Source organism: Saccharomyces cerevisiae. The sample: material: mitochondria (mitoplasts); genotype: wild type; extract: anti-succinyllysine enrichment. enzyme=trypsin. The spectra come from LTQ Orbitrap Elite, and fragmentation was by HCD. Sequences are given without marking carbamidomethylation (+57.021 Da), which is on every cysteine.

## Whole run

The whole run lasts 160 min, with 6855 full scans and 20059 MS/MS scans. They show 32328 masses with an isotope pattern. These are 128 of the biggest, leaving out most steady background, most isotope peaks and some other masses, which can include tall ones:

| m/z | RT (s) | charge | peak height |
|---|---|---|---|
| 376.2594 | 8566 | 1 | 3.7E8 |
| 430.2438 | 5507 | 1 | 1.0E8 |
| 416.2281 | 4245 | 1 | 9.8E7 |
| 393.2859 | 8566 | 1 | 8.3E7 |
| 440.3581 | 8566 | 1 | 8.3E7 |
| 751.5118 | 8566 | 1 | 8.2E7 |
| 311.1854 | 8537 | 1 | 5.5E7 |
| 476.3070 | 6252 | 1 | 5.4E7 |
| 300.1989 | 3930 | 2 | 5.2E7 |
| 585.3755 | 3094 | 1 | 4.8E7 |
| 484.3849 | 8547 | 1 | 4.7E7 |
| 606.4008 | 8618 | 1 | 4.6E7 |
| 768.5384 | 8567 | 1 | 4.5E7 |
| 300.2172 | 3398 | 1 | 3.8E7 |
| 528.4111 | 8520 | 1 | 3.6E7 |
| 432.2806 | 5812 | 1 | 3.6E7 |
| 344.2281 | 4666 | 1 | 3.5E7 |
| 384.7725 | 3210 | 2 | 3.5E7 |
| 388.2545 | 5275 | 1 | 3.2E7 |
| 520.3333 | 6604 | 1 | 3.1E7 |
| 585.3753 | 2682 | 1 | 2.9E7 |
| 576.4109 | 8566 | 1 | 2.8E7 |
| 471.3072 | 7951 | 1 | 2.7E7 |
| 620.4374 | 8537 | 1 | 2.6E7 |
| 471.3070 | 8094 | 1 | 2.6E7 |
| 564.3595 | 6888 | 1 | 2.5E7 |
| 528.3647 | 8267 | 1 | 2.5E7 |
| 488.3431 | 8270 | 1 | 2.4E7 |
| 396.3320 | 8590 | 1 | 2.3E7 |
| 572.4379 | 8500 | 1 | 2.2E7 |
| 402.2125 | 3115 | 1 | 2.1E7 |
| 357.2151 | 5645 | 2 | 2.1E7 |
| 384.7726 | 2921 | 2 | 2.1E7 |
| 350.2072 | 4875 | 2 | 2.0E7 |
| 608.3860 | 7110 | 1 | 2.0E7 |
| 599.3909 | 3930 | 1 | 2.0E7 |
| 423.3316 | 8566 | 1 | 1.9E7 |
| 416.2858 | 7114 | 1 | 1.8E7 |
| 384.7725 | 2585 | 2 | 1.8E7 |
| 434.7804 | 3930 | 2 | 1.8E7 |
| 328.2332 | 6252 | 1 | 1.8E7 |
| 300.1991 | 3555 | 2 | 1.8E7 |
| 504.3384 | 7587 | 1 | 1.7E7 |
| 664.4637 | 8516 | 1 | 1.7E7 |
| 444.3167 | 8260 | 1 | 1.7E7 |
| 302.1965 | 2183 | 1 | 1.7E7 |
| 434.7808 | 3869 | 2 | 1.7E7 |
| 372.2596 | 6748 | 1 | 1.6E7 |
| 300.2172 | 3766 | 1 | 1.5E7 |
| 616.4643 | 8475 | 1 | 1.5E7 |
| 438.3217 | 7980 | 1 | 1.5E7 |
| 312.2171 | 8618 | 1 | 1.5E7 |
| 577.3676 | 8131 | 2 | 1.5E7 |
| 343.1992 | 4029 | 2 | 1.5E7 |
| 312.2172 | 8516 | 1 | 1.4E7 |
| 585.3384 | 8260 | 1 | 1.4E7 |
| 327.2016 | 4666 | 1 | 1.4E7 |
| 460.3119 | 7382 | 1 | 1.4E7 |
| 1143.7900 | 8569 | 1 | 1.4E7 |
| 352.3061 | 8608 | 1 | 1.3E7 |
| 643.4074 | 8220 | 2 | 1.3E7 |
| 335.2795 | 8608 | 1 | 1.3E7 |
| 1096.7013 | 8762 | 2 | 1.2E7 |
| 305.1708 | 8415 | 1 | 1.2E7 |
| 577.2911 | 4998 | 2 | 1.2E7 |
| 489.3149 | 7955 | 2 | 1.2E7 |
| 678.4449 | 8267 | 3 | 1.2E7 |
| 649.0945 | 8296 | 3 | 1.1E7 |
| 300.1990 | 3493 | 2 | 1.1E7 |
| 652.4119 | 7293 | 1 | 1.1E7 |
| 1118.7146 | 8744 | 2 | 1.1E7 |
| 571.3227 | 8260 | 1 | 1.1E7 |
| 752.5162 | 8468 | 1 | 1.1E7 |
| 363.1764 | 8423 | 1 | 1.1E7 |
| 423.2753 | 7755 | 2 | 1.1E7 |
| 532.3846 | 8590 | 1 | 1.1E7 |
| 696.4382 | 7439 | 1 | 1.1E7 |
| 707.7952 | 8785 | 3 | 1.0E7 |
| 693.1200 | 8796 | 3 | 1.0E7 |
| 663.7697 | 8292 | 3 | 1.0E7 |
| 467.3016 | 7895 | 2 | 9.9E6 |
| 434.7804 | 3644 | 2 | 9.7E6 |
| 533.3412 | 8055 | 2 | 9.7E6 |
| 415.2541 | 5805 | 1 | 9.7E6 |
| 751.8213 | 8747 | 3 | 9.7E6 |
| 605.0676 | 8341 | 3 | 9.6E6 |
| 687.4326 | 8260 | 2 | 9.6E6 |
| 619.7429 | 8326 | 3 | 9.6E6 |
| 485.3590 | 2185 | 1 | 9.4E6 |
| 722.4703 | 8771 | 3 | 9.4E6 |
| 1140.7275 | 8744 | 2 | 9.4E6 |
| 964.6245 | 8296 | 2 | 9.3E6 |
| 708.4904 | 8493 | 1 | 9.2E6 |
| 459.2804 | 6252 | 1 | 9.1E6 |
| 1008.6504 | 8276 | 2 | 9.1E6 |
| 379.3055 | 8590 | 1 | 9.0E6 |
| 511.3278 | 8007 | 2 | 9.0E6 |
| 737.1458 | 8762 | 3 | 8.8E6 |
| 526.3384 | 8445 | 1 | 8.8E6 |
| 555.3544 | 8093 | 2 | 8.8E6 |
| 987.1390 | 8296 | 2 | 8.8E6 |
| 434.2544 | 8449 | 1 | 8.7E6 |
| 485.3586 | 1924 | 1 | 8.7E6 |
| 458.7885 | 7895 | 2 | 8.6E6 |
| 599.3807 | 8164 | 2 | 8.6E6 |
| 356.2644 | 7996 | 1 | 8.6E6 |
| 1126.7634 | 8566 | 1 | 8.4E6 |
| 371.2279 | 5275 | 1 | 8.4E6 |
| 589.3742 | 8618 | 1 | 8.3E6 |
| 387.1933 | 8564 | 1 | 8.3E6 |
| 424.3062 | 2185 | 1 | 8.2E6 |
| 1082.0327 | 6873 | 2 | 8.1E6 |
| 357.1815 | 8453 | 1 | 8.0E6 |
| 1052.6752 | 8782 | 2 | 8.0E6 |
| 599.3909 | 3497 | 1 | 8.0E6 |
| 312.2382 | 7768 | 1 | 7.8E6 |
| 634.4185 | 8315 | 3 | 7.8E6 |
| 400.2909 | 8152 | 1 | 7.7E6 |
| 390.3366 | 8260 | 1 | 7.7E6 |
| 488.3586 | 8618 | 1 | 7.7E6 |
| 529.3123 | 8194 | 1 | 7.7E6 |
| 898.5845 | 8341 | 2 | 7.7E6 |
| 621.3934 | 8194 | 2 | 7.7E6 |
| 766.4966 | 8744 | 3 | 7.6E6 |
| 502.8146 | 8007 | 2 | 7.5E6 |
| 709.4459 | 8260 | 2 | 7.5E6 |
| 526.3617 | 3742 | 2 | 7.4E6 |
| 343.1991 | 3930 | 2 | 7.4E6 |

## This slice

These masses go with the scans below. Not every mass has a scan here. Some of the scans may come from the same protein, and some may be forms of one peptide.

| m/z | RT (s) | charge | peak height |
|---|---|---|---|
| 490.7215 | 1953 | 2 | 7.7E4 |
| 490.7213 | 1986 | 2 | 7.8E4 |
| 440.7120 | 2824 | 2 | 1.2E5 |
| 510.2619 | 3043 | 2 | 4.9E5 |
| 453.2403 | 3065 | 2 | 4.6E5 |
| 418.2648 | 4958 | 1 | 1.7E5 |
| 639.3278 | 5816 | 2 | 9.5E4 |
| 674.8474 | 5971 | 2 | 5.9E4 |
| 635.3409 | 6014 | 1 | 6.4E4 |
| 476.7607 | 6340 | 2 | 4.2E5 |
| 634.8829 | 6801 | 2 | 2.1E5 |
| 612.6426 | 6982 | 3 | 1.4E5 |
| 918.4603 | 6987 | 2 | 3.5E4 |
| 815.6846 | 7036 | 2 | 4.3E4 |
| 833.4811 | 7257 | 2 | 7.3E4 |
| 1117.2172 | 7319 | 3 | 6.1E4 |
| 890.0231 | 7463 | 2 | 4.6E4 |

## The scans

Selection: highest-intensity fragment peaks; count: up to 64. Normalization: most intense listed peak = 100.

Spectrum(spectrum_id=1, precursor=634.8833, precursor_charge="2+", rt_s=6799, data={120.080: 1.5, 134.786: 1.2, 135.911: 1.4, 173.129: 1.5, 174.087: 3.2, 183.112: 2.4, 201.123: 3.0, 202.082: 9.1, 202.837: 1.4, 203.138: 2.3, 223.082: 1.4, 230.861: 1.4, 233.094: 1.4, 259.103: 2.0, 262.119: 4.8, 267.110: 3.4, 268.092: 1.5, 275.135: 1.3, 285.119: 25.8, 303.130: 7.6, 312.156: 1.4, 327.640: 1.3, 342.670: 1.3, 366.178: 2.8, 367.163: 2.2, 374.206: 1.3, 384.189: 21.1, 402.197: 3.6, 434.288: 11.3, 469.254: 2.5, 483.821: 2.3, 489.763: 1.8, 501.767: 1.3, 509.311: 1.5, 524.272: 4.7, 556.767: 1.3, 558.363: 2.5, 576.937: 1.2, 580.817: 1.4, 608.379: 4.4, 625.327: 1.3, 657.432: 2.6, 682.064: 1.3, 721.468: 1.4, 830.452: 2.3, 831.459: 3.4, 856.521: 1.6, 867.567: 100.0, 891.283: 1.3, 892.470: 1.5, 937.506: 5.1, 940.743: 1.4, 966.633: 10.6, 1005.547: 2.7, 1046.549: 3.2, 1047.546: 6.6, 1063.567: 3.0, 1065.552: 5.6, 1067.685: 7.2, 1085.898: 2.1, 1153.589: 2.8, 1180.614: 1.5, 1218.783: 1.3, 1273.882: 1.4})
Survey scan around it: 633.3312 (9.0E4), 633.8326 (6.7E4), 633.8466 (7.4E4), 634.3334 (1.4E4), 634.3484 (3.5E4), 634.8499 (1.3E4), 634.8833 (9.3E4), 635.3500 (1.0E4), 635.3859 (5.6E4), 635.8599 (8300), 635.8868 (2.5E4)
Sequences that fit:
  NSTVPIVAQVLK, high
From: Malate dehydrogenase, mitochondrial (MDH1, P17505)
Interpreted peaks:
mz,ion
173.129,int(TV-CO)
174.087,a2
183.112,int(TV-H2O)
201.123,int(TV)
202.082,b2
275.135,a3
285.119,b3-H2O
303.130,b3
374.206,a4
384.189,b4-H2O
402.197,b4
434.288,y8(2+)
483.821,y9(2+)
509.311,int(PIVAQ)
558.363,y5
608.379,int(PIVAQV)
657.432,y6
867.567,y8
966.633,y9
1067.685,y10

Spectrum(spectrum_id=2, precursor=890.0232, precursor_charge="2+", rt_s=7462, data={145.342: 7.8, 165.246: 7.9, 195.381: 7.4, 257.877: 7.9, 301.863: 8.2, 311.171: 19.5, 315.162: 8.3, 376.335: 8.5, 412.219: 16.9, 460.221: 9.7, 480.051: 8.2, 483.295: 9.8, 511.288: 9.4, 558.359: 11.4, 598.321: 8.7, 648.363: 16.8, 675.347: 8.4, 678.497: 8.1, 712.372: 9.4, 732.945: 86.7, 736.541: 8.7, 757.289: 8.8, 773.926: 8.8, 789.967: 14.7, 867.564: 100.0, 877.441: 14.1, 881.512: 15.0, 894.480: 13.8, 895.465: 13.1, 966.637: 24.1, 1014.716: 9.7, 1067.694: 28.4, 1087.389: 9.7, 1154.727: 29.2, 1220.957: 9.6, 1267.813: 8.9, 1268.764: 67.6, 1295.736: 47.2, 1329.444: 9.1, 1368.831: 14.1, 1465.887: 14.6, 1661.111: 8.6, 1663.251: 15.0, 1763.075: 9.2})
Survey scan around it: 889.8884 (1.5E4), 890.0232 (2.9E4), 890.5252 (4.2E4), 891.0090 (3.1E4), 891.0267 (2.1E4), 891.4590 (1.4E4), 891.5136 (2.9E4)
Against scan 1, this peptide measures about 510.28 Da heavier. Recurring here: that scan's y5, y8, y9 and y10. Moved by the same mass: that scan's b2 to 712.372 (b7 here).
Sequences that fit:
  ISNPVNSTVPIVAQVLK, very high
From: Malate dehydrogenase, mitochondrial (MDH1, P17505)
Interpreted peaks:
mz,ion
311.171,int(NPV)
315.162,b3
412.219,b4
483.295,a5
511.288,b5
558.359,y5
598.321,int(PVNSTV)
712.372,b7
732.945,y14(2+)
789.967,y15(2+)
867.564,y8
881.512,prec-NH3(2+)
894.480,b9-H2O
895.465,b9-NH3
966.637,y9
1067.694,y10
1154.727,y11
1268.764,y12

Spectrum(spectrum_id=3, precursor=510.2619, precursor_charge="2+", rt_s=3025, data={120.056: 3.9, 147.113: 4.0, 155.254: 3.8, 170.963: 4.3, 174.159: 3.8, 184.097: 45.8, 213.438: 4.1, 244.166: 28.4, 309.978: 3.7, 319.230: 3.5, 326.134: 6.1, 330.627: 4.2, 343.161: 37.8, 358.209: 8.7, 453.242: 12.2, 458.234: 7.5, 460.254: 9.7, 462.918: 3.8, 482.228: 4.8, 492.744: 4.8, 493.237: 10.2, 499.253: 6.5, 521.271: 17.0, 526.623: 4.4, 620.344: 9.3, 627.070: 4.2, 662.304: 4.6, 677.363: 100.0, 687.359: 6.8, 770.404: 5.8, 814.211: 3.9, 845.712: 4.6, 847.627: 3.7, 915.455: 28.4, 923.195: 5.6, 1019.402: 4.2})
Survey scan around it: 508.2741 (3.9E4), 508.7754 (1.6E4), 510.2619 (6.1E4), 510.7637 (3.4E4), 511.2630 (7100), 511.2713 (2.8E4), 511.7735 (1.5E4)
Sequences that fit:
  NK[Succinyl]GVYNPK, very high
From: Malate dehydrogenase, mitochondrial (MDH1, P17505)
Interpreted peaks:
mz,ion
147.113,y1
244.166,y2
326.134,b2-NH3
343.161,b2
358.209,y3
453.242,y7(2+)
482.228,b4-NH3
499.253,b4
521.271,y4
620.344,y5
677.363,y6

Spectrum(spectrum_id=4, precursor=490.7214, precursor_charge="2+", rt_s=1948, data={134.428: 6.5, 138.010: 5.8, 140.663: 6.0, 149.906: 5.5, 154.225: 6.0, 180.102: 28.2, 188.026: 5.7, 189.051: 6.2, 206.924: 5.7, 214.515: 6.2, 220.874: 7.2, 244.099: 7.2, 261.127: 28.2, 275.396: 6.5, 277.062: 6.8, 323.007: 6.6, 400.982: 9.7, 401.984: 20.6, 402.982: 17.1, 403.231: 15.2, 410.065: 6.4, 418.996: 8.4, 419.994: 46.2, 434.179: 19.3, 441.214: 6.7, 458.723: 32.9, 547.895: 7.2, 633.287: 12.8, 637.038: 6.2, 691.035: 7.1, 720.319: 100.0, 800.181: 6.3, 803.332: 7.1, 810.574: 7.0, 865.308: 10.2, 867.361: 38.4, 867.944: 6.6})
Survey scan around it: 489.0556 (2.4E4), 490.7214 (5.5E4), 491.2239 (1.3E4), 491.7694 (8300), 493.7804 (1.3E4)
Sequences that fit:
  LM[Oxidation]SDDK[Succinyl]R, very high
From: Malate dehydrogenase, mitochondrial (MDH1, P17505)
Interpreted peaks:
mz,ion
261.127,b2
403.231,y2
434.179,y6(2+)
458.723,prec-CH4SO(2+)
633.287,y4
720.319,y5
867.361,y6

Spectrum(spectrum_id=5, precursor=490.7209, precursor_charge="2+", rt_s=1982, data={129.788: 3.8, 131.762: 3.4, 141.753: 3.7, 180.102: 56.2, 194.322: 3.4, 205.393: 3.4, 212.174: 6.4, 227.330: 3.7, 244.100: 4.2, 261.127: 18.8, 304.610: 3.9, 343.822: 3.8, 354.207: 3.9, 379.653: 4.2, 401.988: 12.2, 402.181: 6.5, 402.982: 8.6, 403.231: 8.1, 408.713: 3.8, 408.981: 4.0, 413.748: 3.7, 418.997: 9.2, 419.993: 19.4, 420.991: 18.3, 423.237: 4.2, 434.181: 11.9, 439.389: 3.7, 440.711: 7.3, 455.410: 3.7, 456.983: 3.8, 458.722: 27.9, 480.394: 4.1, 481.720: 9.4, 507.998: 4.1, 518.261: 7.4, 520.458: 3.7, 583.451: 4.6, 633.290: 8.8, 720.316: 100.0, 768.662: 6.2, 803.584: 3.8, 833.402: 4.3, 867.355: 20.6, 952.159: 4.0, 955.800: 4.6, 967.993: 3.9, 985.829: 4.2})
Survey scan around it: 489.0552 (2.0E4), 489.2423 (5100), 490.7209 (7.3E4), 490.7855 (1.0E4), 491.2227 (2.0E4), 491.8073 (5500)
Same precursor as scan 4. The peaks in common include scan 4's b2, y2, y4, y5, y6 and y6(2+).
Sequences that fit:
  LM[Oxidation]SDDK[Succinyl]R, very high
From: Malate dehydrogenase, mitochondrial (MDH1, P17505)
Interpreted peaks:
mz,ion
261.127,b2
402.181,y6-CH4SO(2+)
403.231,y2
434.181,y6(2+)
458.722,prec-CH4SO(2+)
481.720,prec-H2O(2+)
518.261,y3
633.290,y4
720.316,y5
867.355,y6

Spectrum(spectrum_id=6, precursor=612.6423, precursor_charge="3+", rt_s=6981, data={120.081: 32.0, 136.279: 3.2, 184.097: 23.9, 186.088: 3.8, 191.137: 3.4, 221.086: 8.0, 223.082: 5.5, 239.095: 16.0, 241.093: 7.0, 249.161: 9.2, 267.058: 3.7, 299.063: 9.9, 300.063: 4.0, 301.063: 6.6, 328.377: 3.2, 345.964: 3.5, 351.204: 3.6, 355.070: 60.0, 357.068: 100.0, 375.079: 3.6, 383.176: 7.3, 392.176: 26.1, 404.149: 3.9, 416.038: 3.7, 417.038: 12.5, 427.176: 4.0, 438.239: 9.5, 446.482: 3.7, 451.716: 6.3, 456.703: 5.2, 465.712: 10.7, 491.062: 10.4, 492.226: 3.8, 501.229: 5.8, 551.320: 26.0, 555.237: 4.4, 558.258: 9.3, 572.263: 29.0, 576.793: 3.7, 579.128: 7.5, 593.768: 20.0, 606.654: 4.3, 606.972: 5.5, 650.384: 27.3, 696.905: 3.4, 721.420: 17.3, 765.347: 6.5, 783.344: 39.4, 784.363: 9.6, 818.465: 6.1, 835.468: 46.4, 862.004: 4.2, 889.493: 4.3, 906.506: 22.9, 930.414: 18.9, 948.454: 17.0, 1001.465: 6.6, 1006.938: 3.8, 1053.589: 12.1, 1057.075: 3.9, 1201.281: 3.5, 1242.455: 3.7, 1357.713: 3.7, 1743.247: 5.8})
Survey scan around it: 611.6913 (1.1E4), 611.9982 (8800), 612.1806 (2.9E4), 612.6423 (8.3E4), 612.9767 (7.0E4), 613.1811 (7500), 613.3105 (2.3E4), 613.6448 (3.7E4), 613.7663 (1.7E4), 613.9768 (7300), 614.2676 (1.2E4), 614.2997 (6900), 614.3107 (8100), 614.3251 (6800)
Sequences that fit:
  M[Oxidation]AHAGAK[Succinyl]FANAVLSGFK, high
From: Malate dehydrogenase, mitochondrial (MDH1, P17505)
Interpreted peaks:
mz,ion
120.081,immonium F
186.088,int(AN)
351.204,y3
383.176,b7-H2O(2+)
392.176,b7(2+)
427.176,b4
438.239,y4
456.703,b8-H2O(2+)
465.712,b8(2+)
492.226,b9-H2O(2+)
501.229,b9(2+)
551.320,y5
555.237,b6
558.258,b10(2+)
593.768,b11(2+)
606.972,prec-NH3(3+)
650.384,y6
721.420,y7
765.347,b7-H2O
783.344,b7
835.468,y8
889.493,y9-NH3
906.506,y9
930.414,b8
1001.465,b9
1053.589,y10

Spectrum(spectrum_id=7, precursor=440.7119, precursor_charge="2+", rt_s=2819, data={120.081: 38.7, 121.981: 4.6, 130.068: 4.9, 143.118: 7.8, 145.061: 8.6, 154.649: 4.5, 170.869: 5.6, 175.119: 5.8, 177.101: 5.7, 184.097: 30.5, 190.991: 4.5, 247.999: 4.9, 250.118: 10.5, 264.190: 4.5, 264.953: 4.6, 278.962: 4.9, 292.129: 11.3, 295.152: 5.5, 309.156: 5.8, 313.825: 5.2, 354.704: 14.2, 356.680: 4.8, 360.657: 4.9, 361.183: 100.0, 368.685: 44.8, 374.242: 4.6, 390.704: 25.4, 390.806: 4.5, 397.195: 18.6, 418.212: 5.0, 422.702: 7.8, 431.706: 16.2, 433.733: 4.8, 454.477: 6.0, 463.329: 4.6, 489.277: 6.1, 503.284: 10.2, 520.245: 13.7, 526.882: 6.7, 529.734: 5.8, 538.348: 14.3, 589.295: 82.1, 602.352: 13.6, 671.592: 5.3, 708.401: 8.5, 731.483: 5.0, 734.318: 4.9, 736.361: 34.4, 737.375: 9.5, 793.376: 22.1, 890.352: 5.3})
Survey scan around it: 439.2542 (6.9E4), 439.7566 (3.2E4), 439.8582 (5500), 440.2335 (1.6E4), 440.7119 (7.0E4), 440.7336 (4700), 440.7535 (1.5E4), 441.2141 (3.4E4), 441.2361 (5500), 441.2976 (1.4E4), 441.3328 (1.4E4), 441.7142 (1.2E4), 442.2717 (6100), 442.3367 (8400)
Sequences that fit:
  SGFK[Succinyl]GER, high
From: Malate dehydrogenase, mitochondrial (MDH1, P17505)
Interpreted peaks:
mz,ion
120.081,immonium F
145.061,b2
175.119,y1
292.129,b3
295.152,y4(2+)
361.183,y3
368.685,y5(2+)
397.195,y6(2+)
431.706,prec-H2O(2+)
520.245,b4
589.295,y4
736.361,y5
793.376,y6

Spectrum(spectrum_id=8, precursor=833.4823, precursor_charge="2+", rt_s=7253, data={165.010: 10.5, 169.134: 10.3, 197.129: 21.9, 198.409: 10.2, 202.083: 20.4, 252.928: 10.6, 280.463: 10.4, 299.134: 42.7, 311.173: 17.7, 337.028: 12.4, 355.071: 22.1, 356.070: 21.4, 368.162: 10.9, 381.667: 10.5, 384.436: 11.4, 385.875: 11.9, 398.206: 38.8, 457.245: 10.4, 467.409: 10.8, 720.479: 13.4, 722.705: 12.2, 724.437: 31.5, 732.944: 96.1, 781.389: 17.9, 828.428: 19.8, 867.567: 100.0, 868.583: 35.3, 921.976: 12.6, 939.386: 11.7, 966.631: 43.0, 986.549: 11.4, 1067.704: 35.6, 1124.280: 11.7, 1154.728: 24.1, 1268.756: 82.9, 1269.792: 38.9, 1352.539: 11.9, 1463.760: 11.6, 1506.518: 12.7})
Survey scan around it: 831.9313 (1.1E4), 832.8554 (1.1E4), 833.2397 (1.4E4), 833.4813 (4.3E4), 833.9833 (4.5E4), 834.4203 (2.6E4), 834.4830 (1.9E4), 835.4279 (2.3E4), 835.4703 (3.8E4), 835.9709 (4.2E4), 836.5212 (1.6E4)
Against scan 2, this peptide measures about 113.08 Da lighter. Shared peaks include that scan's y8, y9, y11, y12 and y14(2+). Moved by the same mass: that scan's b3 to 202.083 (b2 here), b4 to 299.134 (b3 here), b5 to 398.206 (b4 here).
Sequences that fit:
  SNPVNSTVPIVAQVLK, high
From: Malate dehydrogenase, mitochondrial (MDH1, P17505)
Interpreted peaks:
mz,ion
169.134,int(PV-CO)
197.129,int(PV)
202.083,b2
299.134,b3
311.173,int(NPV)
398.206,b4
724.437,y14-NH3(2+)
732.944,y14(2+)
781.389,b8-H2O
867.567,y8
966.631,y9
1154.728,y11
1268.756,y12

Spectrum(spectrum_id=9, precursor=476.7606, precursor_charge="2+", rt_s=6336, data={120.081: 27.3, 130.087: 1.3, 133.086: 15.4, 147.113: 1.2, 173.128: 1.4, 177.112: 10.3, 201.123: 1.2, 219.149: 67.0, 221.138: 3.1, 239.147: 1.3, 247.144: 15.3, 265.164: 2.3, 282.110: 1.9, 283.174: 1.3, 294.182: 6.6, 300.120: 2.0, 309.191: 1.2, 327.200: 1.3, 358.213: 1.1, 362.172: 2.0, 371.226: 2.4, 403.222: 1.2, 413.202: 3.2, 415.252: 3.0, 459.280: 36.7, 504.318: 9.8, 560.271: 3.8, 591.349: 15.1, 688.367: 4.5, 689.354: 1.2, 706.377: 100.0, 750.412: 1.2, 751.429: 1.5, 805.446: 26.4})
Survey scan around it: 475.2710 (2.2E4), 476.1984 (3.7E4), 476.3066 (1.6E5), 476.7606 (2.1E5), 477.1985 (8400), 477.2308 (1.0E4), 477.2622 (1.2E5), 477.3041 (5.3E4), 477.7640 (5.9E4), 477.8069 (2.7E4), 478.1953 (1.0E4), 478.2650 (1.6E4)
Sequences that fit:
  FVDSPLFK, very high
From: Malate dehydrogenase, mitochondrial (MDH1, P17505)
Interpreted peaks:
mz,ion
120.081,immonium F
130.087,y1-NH3
147.113,y1
219.149,a2
247.144,b2
282.110,int(DSP-H2O)
294.182,y2
300.120,int(DSP)
358.213,int(PLF)
362.172,b3
403.222,y7(2+)
413.202,int(DSPL)
504.318,y4
591.349,y5
688.367,y6-H2O
689.354,y6-NH3
706.377,y6
805.446,y7

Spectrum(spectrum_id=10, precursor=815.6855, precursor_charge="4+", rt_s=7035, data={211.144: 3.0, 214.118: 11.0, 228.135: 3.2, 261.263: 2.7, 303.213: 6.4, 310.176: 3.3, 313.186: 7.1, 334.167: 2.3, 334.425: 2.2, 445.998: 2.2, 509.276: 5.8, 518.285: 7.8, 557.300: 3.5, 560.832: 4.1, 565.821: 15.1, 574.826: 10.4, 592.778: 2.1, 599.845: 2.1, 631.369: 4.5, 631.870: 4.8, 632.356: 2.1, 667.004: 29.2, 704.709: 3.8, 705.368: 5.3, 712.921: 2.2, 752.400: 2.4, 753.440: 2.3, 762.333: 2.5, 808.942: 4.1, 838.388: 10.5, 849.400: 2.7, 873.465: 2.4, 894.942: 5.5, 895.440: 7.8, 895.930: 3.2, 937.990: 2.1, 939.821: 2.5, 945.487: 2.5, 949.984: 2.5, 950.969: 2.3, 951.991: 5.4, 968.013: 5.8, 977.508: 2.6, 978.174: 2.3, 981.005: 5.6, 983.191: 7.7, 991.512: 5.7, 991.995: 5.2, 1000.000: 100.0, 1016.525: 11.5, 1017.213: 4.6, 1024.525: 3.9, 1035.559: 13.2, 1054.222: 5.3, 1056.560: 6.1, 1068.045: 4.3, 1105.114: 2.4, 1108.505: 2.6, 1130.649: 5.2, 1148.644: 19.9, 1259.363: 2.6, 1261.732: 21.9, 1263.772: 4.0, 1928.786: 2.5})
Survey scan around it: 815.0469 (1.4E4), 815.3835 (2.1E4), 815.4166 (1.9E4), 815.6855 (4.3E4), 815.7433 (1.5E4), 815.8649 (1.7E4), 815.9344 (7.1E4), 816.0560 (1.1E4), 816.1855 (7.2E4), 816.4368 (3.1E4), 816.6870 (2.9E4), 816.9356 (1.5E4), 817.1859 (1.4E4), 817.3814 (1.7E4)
Sequences that fit:
  VNVIGGHSGITIIPLISQTNHK[Succinyl]LM[Oxidation]SDDKR, moderate
  VNVIGGHSGITIIPLISQTNHKLM[Oxidation]SDDK[Succinyl]R, very low
The doubt is over which residue is modified.
From: Malate dehydrogenase, mitochondrial (MDH1, P17505)
Interpreted peaks (best match):
mz,ion
211.144,int(IP)
214.118,b2
228.135,int(IGG)
303.213,y2
313.186,b3
509.276,b11-H2O(2+)
518.285,b11(2+)
565.821,b12-H2O(2+)
574.826,b12(2+)
631.369,b13(2+)
631.870,b13(2+) 13C
667.004,y16(3+)
838.388,y13(2+)
894.942,y14(2+)
895.440,y14(2+) 13C
945.487,y25(3+)
983.191,y26(3+)
1000.000,y16(2+)
1035.559,b11
1054.222,y28(3+)
1148.644,b12
1261.732,b13

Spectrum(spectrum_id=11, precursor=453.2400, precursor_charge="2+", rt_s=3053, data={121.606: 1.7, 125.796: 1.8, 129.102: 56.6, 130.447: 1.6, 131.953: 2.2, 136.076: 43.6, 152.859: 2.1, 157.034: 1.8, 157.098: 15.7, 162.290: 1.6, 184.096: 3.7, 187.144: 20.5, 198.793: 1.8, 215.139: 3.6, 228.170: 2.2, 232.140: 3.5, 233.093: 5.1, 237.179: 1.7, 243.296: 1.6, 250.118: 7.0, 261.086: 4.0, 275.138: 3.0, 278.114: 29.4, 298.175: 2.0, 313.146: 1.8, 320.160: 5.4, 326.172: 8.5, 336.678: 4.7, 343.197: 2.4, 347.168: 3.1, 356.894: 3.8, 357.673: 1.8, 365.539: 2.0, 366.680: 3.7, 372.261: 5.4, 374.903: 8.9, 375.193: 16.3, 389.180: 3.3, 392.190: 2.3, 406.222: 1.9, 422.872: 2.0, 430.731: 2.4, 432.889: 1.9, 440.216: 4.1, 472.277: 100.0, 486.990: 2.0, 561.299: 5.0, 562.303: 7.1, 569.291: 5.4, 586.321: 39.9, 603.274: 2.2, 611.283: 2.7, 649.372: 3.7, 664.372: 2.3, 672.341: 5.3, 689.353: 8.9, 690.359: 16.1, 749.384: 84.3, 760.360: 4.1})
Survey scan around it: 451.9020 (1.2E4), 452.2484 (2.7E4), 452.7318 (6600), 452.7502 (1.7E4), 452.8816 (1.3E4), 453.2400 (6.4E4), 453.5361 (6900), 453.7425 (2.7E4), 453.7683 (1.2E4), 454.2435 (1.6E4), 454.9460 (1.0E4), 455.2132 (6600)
Sequences that fit:
  GVYNPK[Succinyl]K, moderate
  GVYNPKK[Succinyl], very low
The doubt is over which residue is modified.
From: Malate dehydrogenase, mitochondrial (MDH1, P17505), if the peptide is right
Interpreted peaks (best match):
mz,ion
129.102,a2
136.076,immonium Y
157.098,b2
250.118,int(YN-CO)
278.114,int(YN)
298.175,int(PK[Succinyl]-CO)
320.160,b3
326.172,int(PK[Succinyl])
366.680,y5-NH3(2+)
375.193,y5(2+)
440.216,int(NPK[Succinyl])
472.277,y3
569.291,y4-NH3
586.321,y4
603.274,int(YNPK[Succinyl])
749.384,y5

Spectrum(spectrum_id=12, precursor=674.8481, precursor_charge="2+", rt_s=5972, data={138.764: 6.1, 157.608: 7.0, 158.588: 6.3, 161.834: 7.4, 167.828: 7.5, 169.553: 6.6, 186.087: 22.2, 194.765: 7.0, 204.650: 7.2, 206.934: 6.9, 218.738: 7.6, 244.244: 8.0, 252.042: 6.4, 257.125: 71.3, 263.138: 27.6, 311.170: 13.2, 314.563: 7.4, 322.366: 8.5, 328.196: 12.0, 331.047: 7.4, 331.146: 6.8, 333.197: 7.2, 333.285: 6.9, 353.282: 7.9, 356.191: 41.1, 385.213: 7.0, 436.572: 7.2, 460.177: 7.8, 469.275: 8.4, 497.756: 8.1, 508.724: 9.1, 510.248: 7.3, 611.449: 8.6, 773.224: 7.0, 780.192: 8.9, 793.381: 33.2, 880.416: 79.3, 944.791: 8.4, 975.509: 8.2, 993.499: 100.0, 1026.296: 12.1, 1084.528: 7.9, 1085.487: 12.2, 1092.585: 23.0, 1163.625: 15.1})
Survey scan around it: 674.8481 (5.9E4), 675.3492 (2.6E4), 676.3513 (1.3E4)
Sequences that fit:
  ANAVLSGFK[Succinyl]GER, low
From: Malate dehydrogenase, mitochondrial (MDH1, P17505), if the peptide is right
Interpreted peaks:
mz,ion
186.087,b2
257.125,b3
328.196,a4
356.191,b4
469.275,b5
793.381,y6
880.416,y7
993.499,y8

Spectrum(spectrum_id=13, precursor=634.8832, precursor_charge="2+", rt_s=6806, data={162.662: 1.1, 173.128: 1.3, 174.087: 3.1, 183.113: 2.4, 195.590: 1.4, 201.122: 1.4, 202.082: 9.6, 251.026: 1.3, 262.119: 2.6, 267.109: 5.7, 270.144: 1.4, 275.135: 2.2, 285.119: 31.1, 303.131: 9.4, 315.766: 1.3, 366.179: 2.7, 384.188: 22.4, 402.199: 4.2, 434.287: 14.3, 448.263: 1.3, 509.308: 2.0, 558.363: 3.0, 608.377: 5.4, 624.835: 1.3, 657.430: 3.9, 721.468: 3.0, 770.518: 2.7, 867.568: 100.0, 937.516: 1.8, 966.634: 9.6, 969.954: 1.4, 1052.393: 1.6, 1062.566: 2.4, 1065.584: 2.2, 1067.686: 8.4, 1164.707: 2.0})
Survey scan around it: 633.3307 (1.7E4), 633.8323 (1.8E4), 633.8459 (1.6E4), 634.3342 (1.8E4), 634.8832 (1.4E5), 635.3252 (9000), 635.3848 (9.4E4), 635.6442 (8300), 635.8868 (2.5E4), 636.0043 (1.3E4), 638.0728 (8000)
The same precursor as scan 1 and at about the same time. Recurring here: scan 1's b3, b4, y5, y6, y8, y8(2+), y9 and y10.
Sequences that fit:
  NSTVPIVAQVLK, very high
From: Malate dehydrogenase, mitochondrial (MDH1, P17505)
Interpreted peaks:
mz,ion
173.128,int(TV-CO)
174.087,a2
183.113,int(TV-H2O)
201.122,int(TV)
202.082,b2
275.135,a3
285.119,b3-H2O
303.131,b3
384.188,b4-H2O
402.199,b4
434.287,y8(2+)
509.308,int(PIVAQ)
558.363,y5
608.377,int(PIVAQV)
657.430,y6
770.518,y7
867.568,y8
966.634,y9
1067.686,y10

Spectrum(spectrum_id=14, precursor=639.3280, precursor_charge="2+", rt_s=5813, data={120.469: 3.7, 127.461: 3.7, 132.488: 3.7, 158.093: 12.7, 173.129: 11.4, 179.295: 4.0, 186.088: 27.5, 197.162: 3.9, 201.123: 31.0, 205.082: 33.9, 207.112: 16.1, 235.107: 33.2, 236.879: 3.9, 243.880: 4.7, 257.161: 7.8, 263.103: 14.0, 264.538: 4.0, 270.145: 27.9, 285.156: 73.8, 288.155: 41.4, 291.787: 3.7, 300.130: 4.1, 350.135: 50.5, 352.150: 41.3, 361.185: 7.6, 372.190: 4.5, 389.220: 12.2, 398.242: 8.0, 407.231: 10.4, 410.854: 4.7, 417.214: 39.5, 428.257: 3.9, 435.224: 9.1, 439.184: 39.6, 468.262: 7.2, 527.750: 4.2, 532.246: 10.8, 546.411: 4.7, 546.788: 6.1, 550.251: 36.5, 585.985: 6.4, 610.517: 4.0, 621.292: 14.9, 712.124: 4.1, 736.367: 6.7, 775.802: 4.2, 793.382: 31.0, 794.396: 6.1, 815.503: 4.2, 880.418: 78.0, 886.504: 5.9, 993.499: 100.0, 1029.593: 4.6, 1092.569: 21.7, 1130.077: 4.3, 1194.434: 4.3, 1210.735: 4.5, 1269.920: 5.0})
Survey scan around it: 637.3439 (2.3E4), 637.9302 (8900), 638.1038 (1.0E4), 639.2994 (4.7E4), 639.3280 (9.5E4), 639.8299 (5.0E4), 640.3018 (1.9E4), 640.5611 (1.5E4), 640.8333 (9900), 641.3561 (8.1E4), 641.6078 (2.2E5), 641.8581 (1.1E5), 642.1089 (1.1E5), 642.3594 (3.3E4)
Relative to scan 7, this peptide measures about 397.23 Da heavier. Recurring here: scan 7's y3, y5 and y6.
Sequences that fit:
  NAVLSGFK[Succinyl]GER, high
From: Malate dehydrogenase, mitochondrial (MDH1, P17505)
Interpreted peaks:
mz,ion
158.093,a2
186.088,b2
257.161,a3
285.156,b3
361.185,y3
398.242,b4
546.788,y9(2+)
736.367,y5
793.382,y6
880.418,y7
993.499,y8
1092.569,y9

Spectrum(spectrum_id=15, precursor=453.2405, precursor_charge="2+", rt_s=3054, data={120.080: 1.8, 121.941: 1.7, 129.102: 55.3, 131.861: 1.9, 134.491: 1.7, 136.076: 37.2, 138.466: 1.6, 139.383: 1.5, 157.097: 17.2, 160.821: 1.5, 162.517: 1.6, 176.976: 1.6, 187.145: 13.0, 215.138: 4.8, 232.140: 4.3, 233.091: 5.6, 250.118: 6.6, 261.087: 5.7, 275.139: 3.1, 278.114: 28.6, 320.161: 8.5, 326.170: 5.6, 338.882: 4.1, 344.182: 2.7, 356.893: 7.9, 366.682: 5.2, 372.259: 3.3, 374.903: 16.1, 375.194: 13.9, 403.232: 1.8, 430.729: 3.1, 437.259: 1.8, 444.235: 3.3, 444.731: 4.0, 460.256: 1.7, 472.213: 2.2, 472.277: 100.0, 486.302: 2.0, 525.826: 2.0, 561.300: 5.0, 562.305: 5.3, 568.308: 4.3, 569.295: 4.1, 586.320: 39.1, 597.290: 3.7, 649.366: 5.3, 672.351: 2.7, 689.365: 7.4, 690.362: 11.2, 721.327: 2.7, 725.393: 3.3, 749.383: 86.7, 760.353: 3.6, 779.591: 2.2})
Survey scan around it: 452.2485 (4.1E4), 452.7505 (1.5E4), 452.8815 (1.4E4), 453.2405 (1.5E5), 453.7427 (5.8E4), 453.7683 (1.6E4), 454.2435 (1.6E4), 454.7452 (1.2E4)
Sequences that fit:
  GVYNPK[Succinyl]K, moderate
  GVYNPKK[Succinyl], very low
The doubt is over which residue is modified.
From: Malate dehydrogenase, mitochondrial (MDH1, P17505)
Interpreted peaks (best match):
mz,ion
129.102,a2
136.076,immonium Y
157.097,b2
250.118,int(YN-CO)
278.114,int(YN)
320.161,b3
326.170,int(PK[Succinyl])
366.682,y5-NH3(2+)
375.194,y5(2+)
444.235,prec-H2O(2+)
444.731,prec-NH3(2+)
472.277,y3
568.308,y4-H2O
569.295,y4-NH3
586.320,y4
749.383,y5

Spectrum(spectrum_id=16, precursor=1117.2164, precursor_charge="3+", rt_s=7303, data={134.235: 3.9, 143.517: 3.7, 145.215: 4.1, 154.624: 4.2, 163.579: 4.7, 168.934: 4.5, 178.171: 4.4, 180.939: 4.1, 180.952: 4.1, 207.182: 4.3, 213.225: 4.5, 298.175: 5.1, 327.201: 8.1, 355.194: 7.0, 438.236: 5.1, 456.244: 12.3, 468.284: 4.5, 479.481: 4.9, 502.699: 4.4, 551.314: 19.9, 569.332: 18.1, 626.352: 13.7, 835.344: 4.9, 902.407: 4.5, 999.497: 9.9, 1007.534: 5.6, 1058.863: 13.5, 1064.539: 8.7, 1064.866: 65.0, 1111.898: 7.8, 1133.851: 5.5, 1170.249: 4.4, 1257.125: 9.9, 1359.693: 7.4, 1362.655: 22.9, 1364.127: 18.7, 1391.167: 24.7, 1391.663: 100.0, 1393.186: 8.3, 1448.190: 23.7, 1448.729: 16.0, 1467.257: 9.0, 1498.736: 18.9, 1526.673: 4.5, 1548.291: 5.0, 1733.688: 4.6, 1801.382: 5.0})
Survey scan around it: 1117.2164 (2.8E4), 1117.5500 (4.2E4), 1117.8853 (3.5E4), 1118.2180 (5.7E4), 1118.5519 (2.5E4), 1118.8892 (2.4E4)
Sequences that fit:
  ASPVTLGPDGIEK[Succinyl]IHPIGELSSEEEEM[Oxidation]LQK, very low
  ASPVTLGPDGIEKIHPIGELSSEEEEM[Oxidation]LQK[Succinyl], very low
The doubt is over which residue is modified.
From: Malate dehydrogenase, mitochondrial (MDH1, P17505), if the peptide is right
Interpreted peaks (best match):
mz,ion
298.175,int(PVT)
327.201,a4
355.194,b4
438.236,b5-H2O
456.244,b5
468.284,int(PVTLG)
551.314,b6-H2O
569.332,b6
626.352,b7
1362.655,y23(2+)
1391.167,y24(2+)

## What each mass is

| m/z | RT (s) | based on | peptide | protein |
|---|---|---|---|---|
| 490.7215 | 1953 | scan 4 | LM[Oxidation]SDDK[Succinyl]R | MDH1 |
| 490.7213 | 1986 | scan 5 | LM[Oxidation]SDDK[Succinyl]R | MDH1 |
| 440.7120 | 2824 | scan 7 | SGFK[Succinyl]GER | MDH1 |
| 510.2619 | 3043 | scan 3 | NK[Succinyl]GVYNPK | MDH1 |
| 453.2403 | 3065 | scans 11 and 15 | GVYNPK[Succinyl]K (site uncertain) | MDH1 |
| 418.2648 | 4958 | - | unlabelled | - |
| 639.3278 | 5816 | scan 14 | NAVLSGFK[Succinyl]GER | MDH1 |
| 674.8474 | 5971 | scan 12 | ANAVLSGFK[Succinyl]GER (only a guess) | MDH1, if the peptide is right |
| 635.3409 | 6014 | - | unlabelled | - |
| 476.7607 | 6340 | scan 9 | FVDSPLFK | MDH1 |
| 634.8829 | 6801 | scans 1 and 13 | NSTVPIVAQVLK | MDH1 |
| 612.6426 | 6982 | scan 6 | M[Oxidation]AHAGAK[Succinyl]FANAVLSGFK | MDH1 |
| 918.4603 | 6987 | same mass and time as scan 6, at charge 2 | M[Oxidation]AHAGAK[Succinyl]FANAVLSGFK | MDH1 |
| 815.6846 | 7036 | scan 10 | VNVIGGHSGITIIPLISQTNHK[Succinyl]LM[Oxidation]SDDKR (site uncertain) | MDH1 |
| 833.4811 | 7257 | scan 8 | SNPVNSTVPIVAQVLK | MDH1 |
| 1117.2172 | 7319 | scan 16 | ASPVTLGPDGIEK[Succinyl]IHPIGELSSEEEEM[Oxidation]LQK (only a guess) | MDH1, if the peptide is right |
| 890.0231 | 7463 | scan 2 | ISNPVNSTVPIVAQVLK | MDH1 |

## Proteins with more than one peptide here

- Scans 1, 2, 3, 4, 5, 6, 7, 8, 9, 10, 13, 14 and 15: 11 peptides of Malate dehydrogenase, mitochondrial (MDH1, P17505). These scans cover residues 135-160, 189-217, 245-264 and 271-278 of its 334 residues. Scans 11, 12 and 16 may belong here too.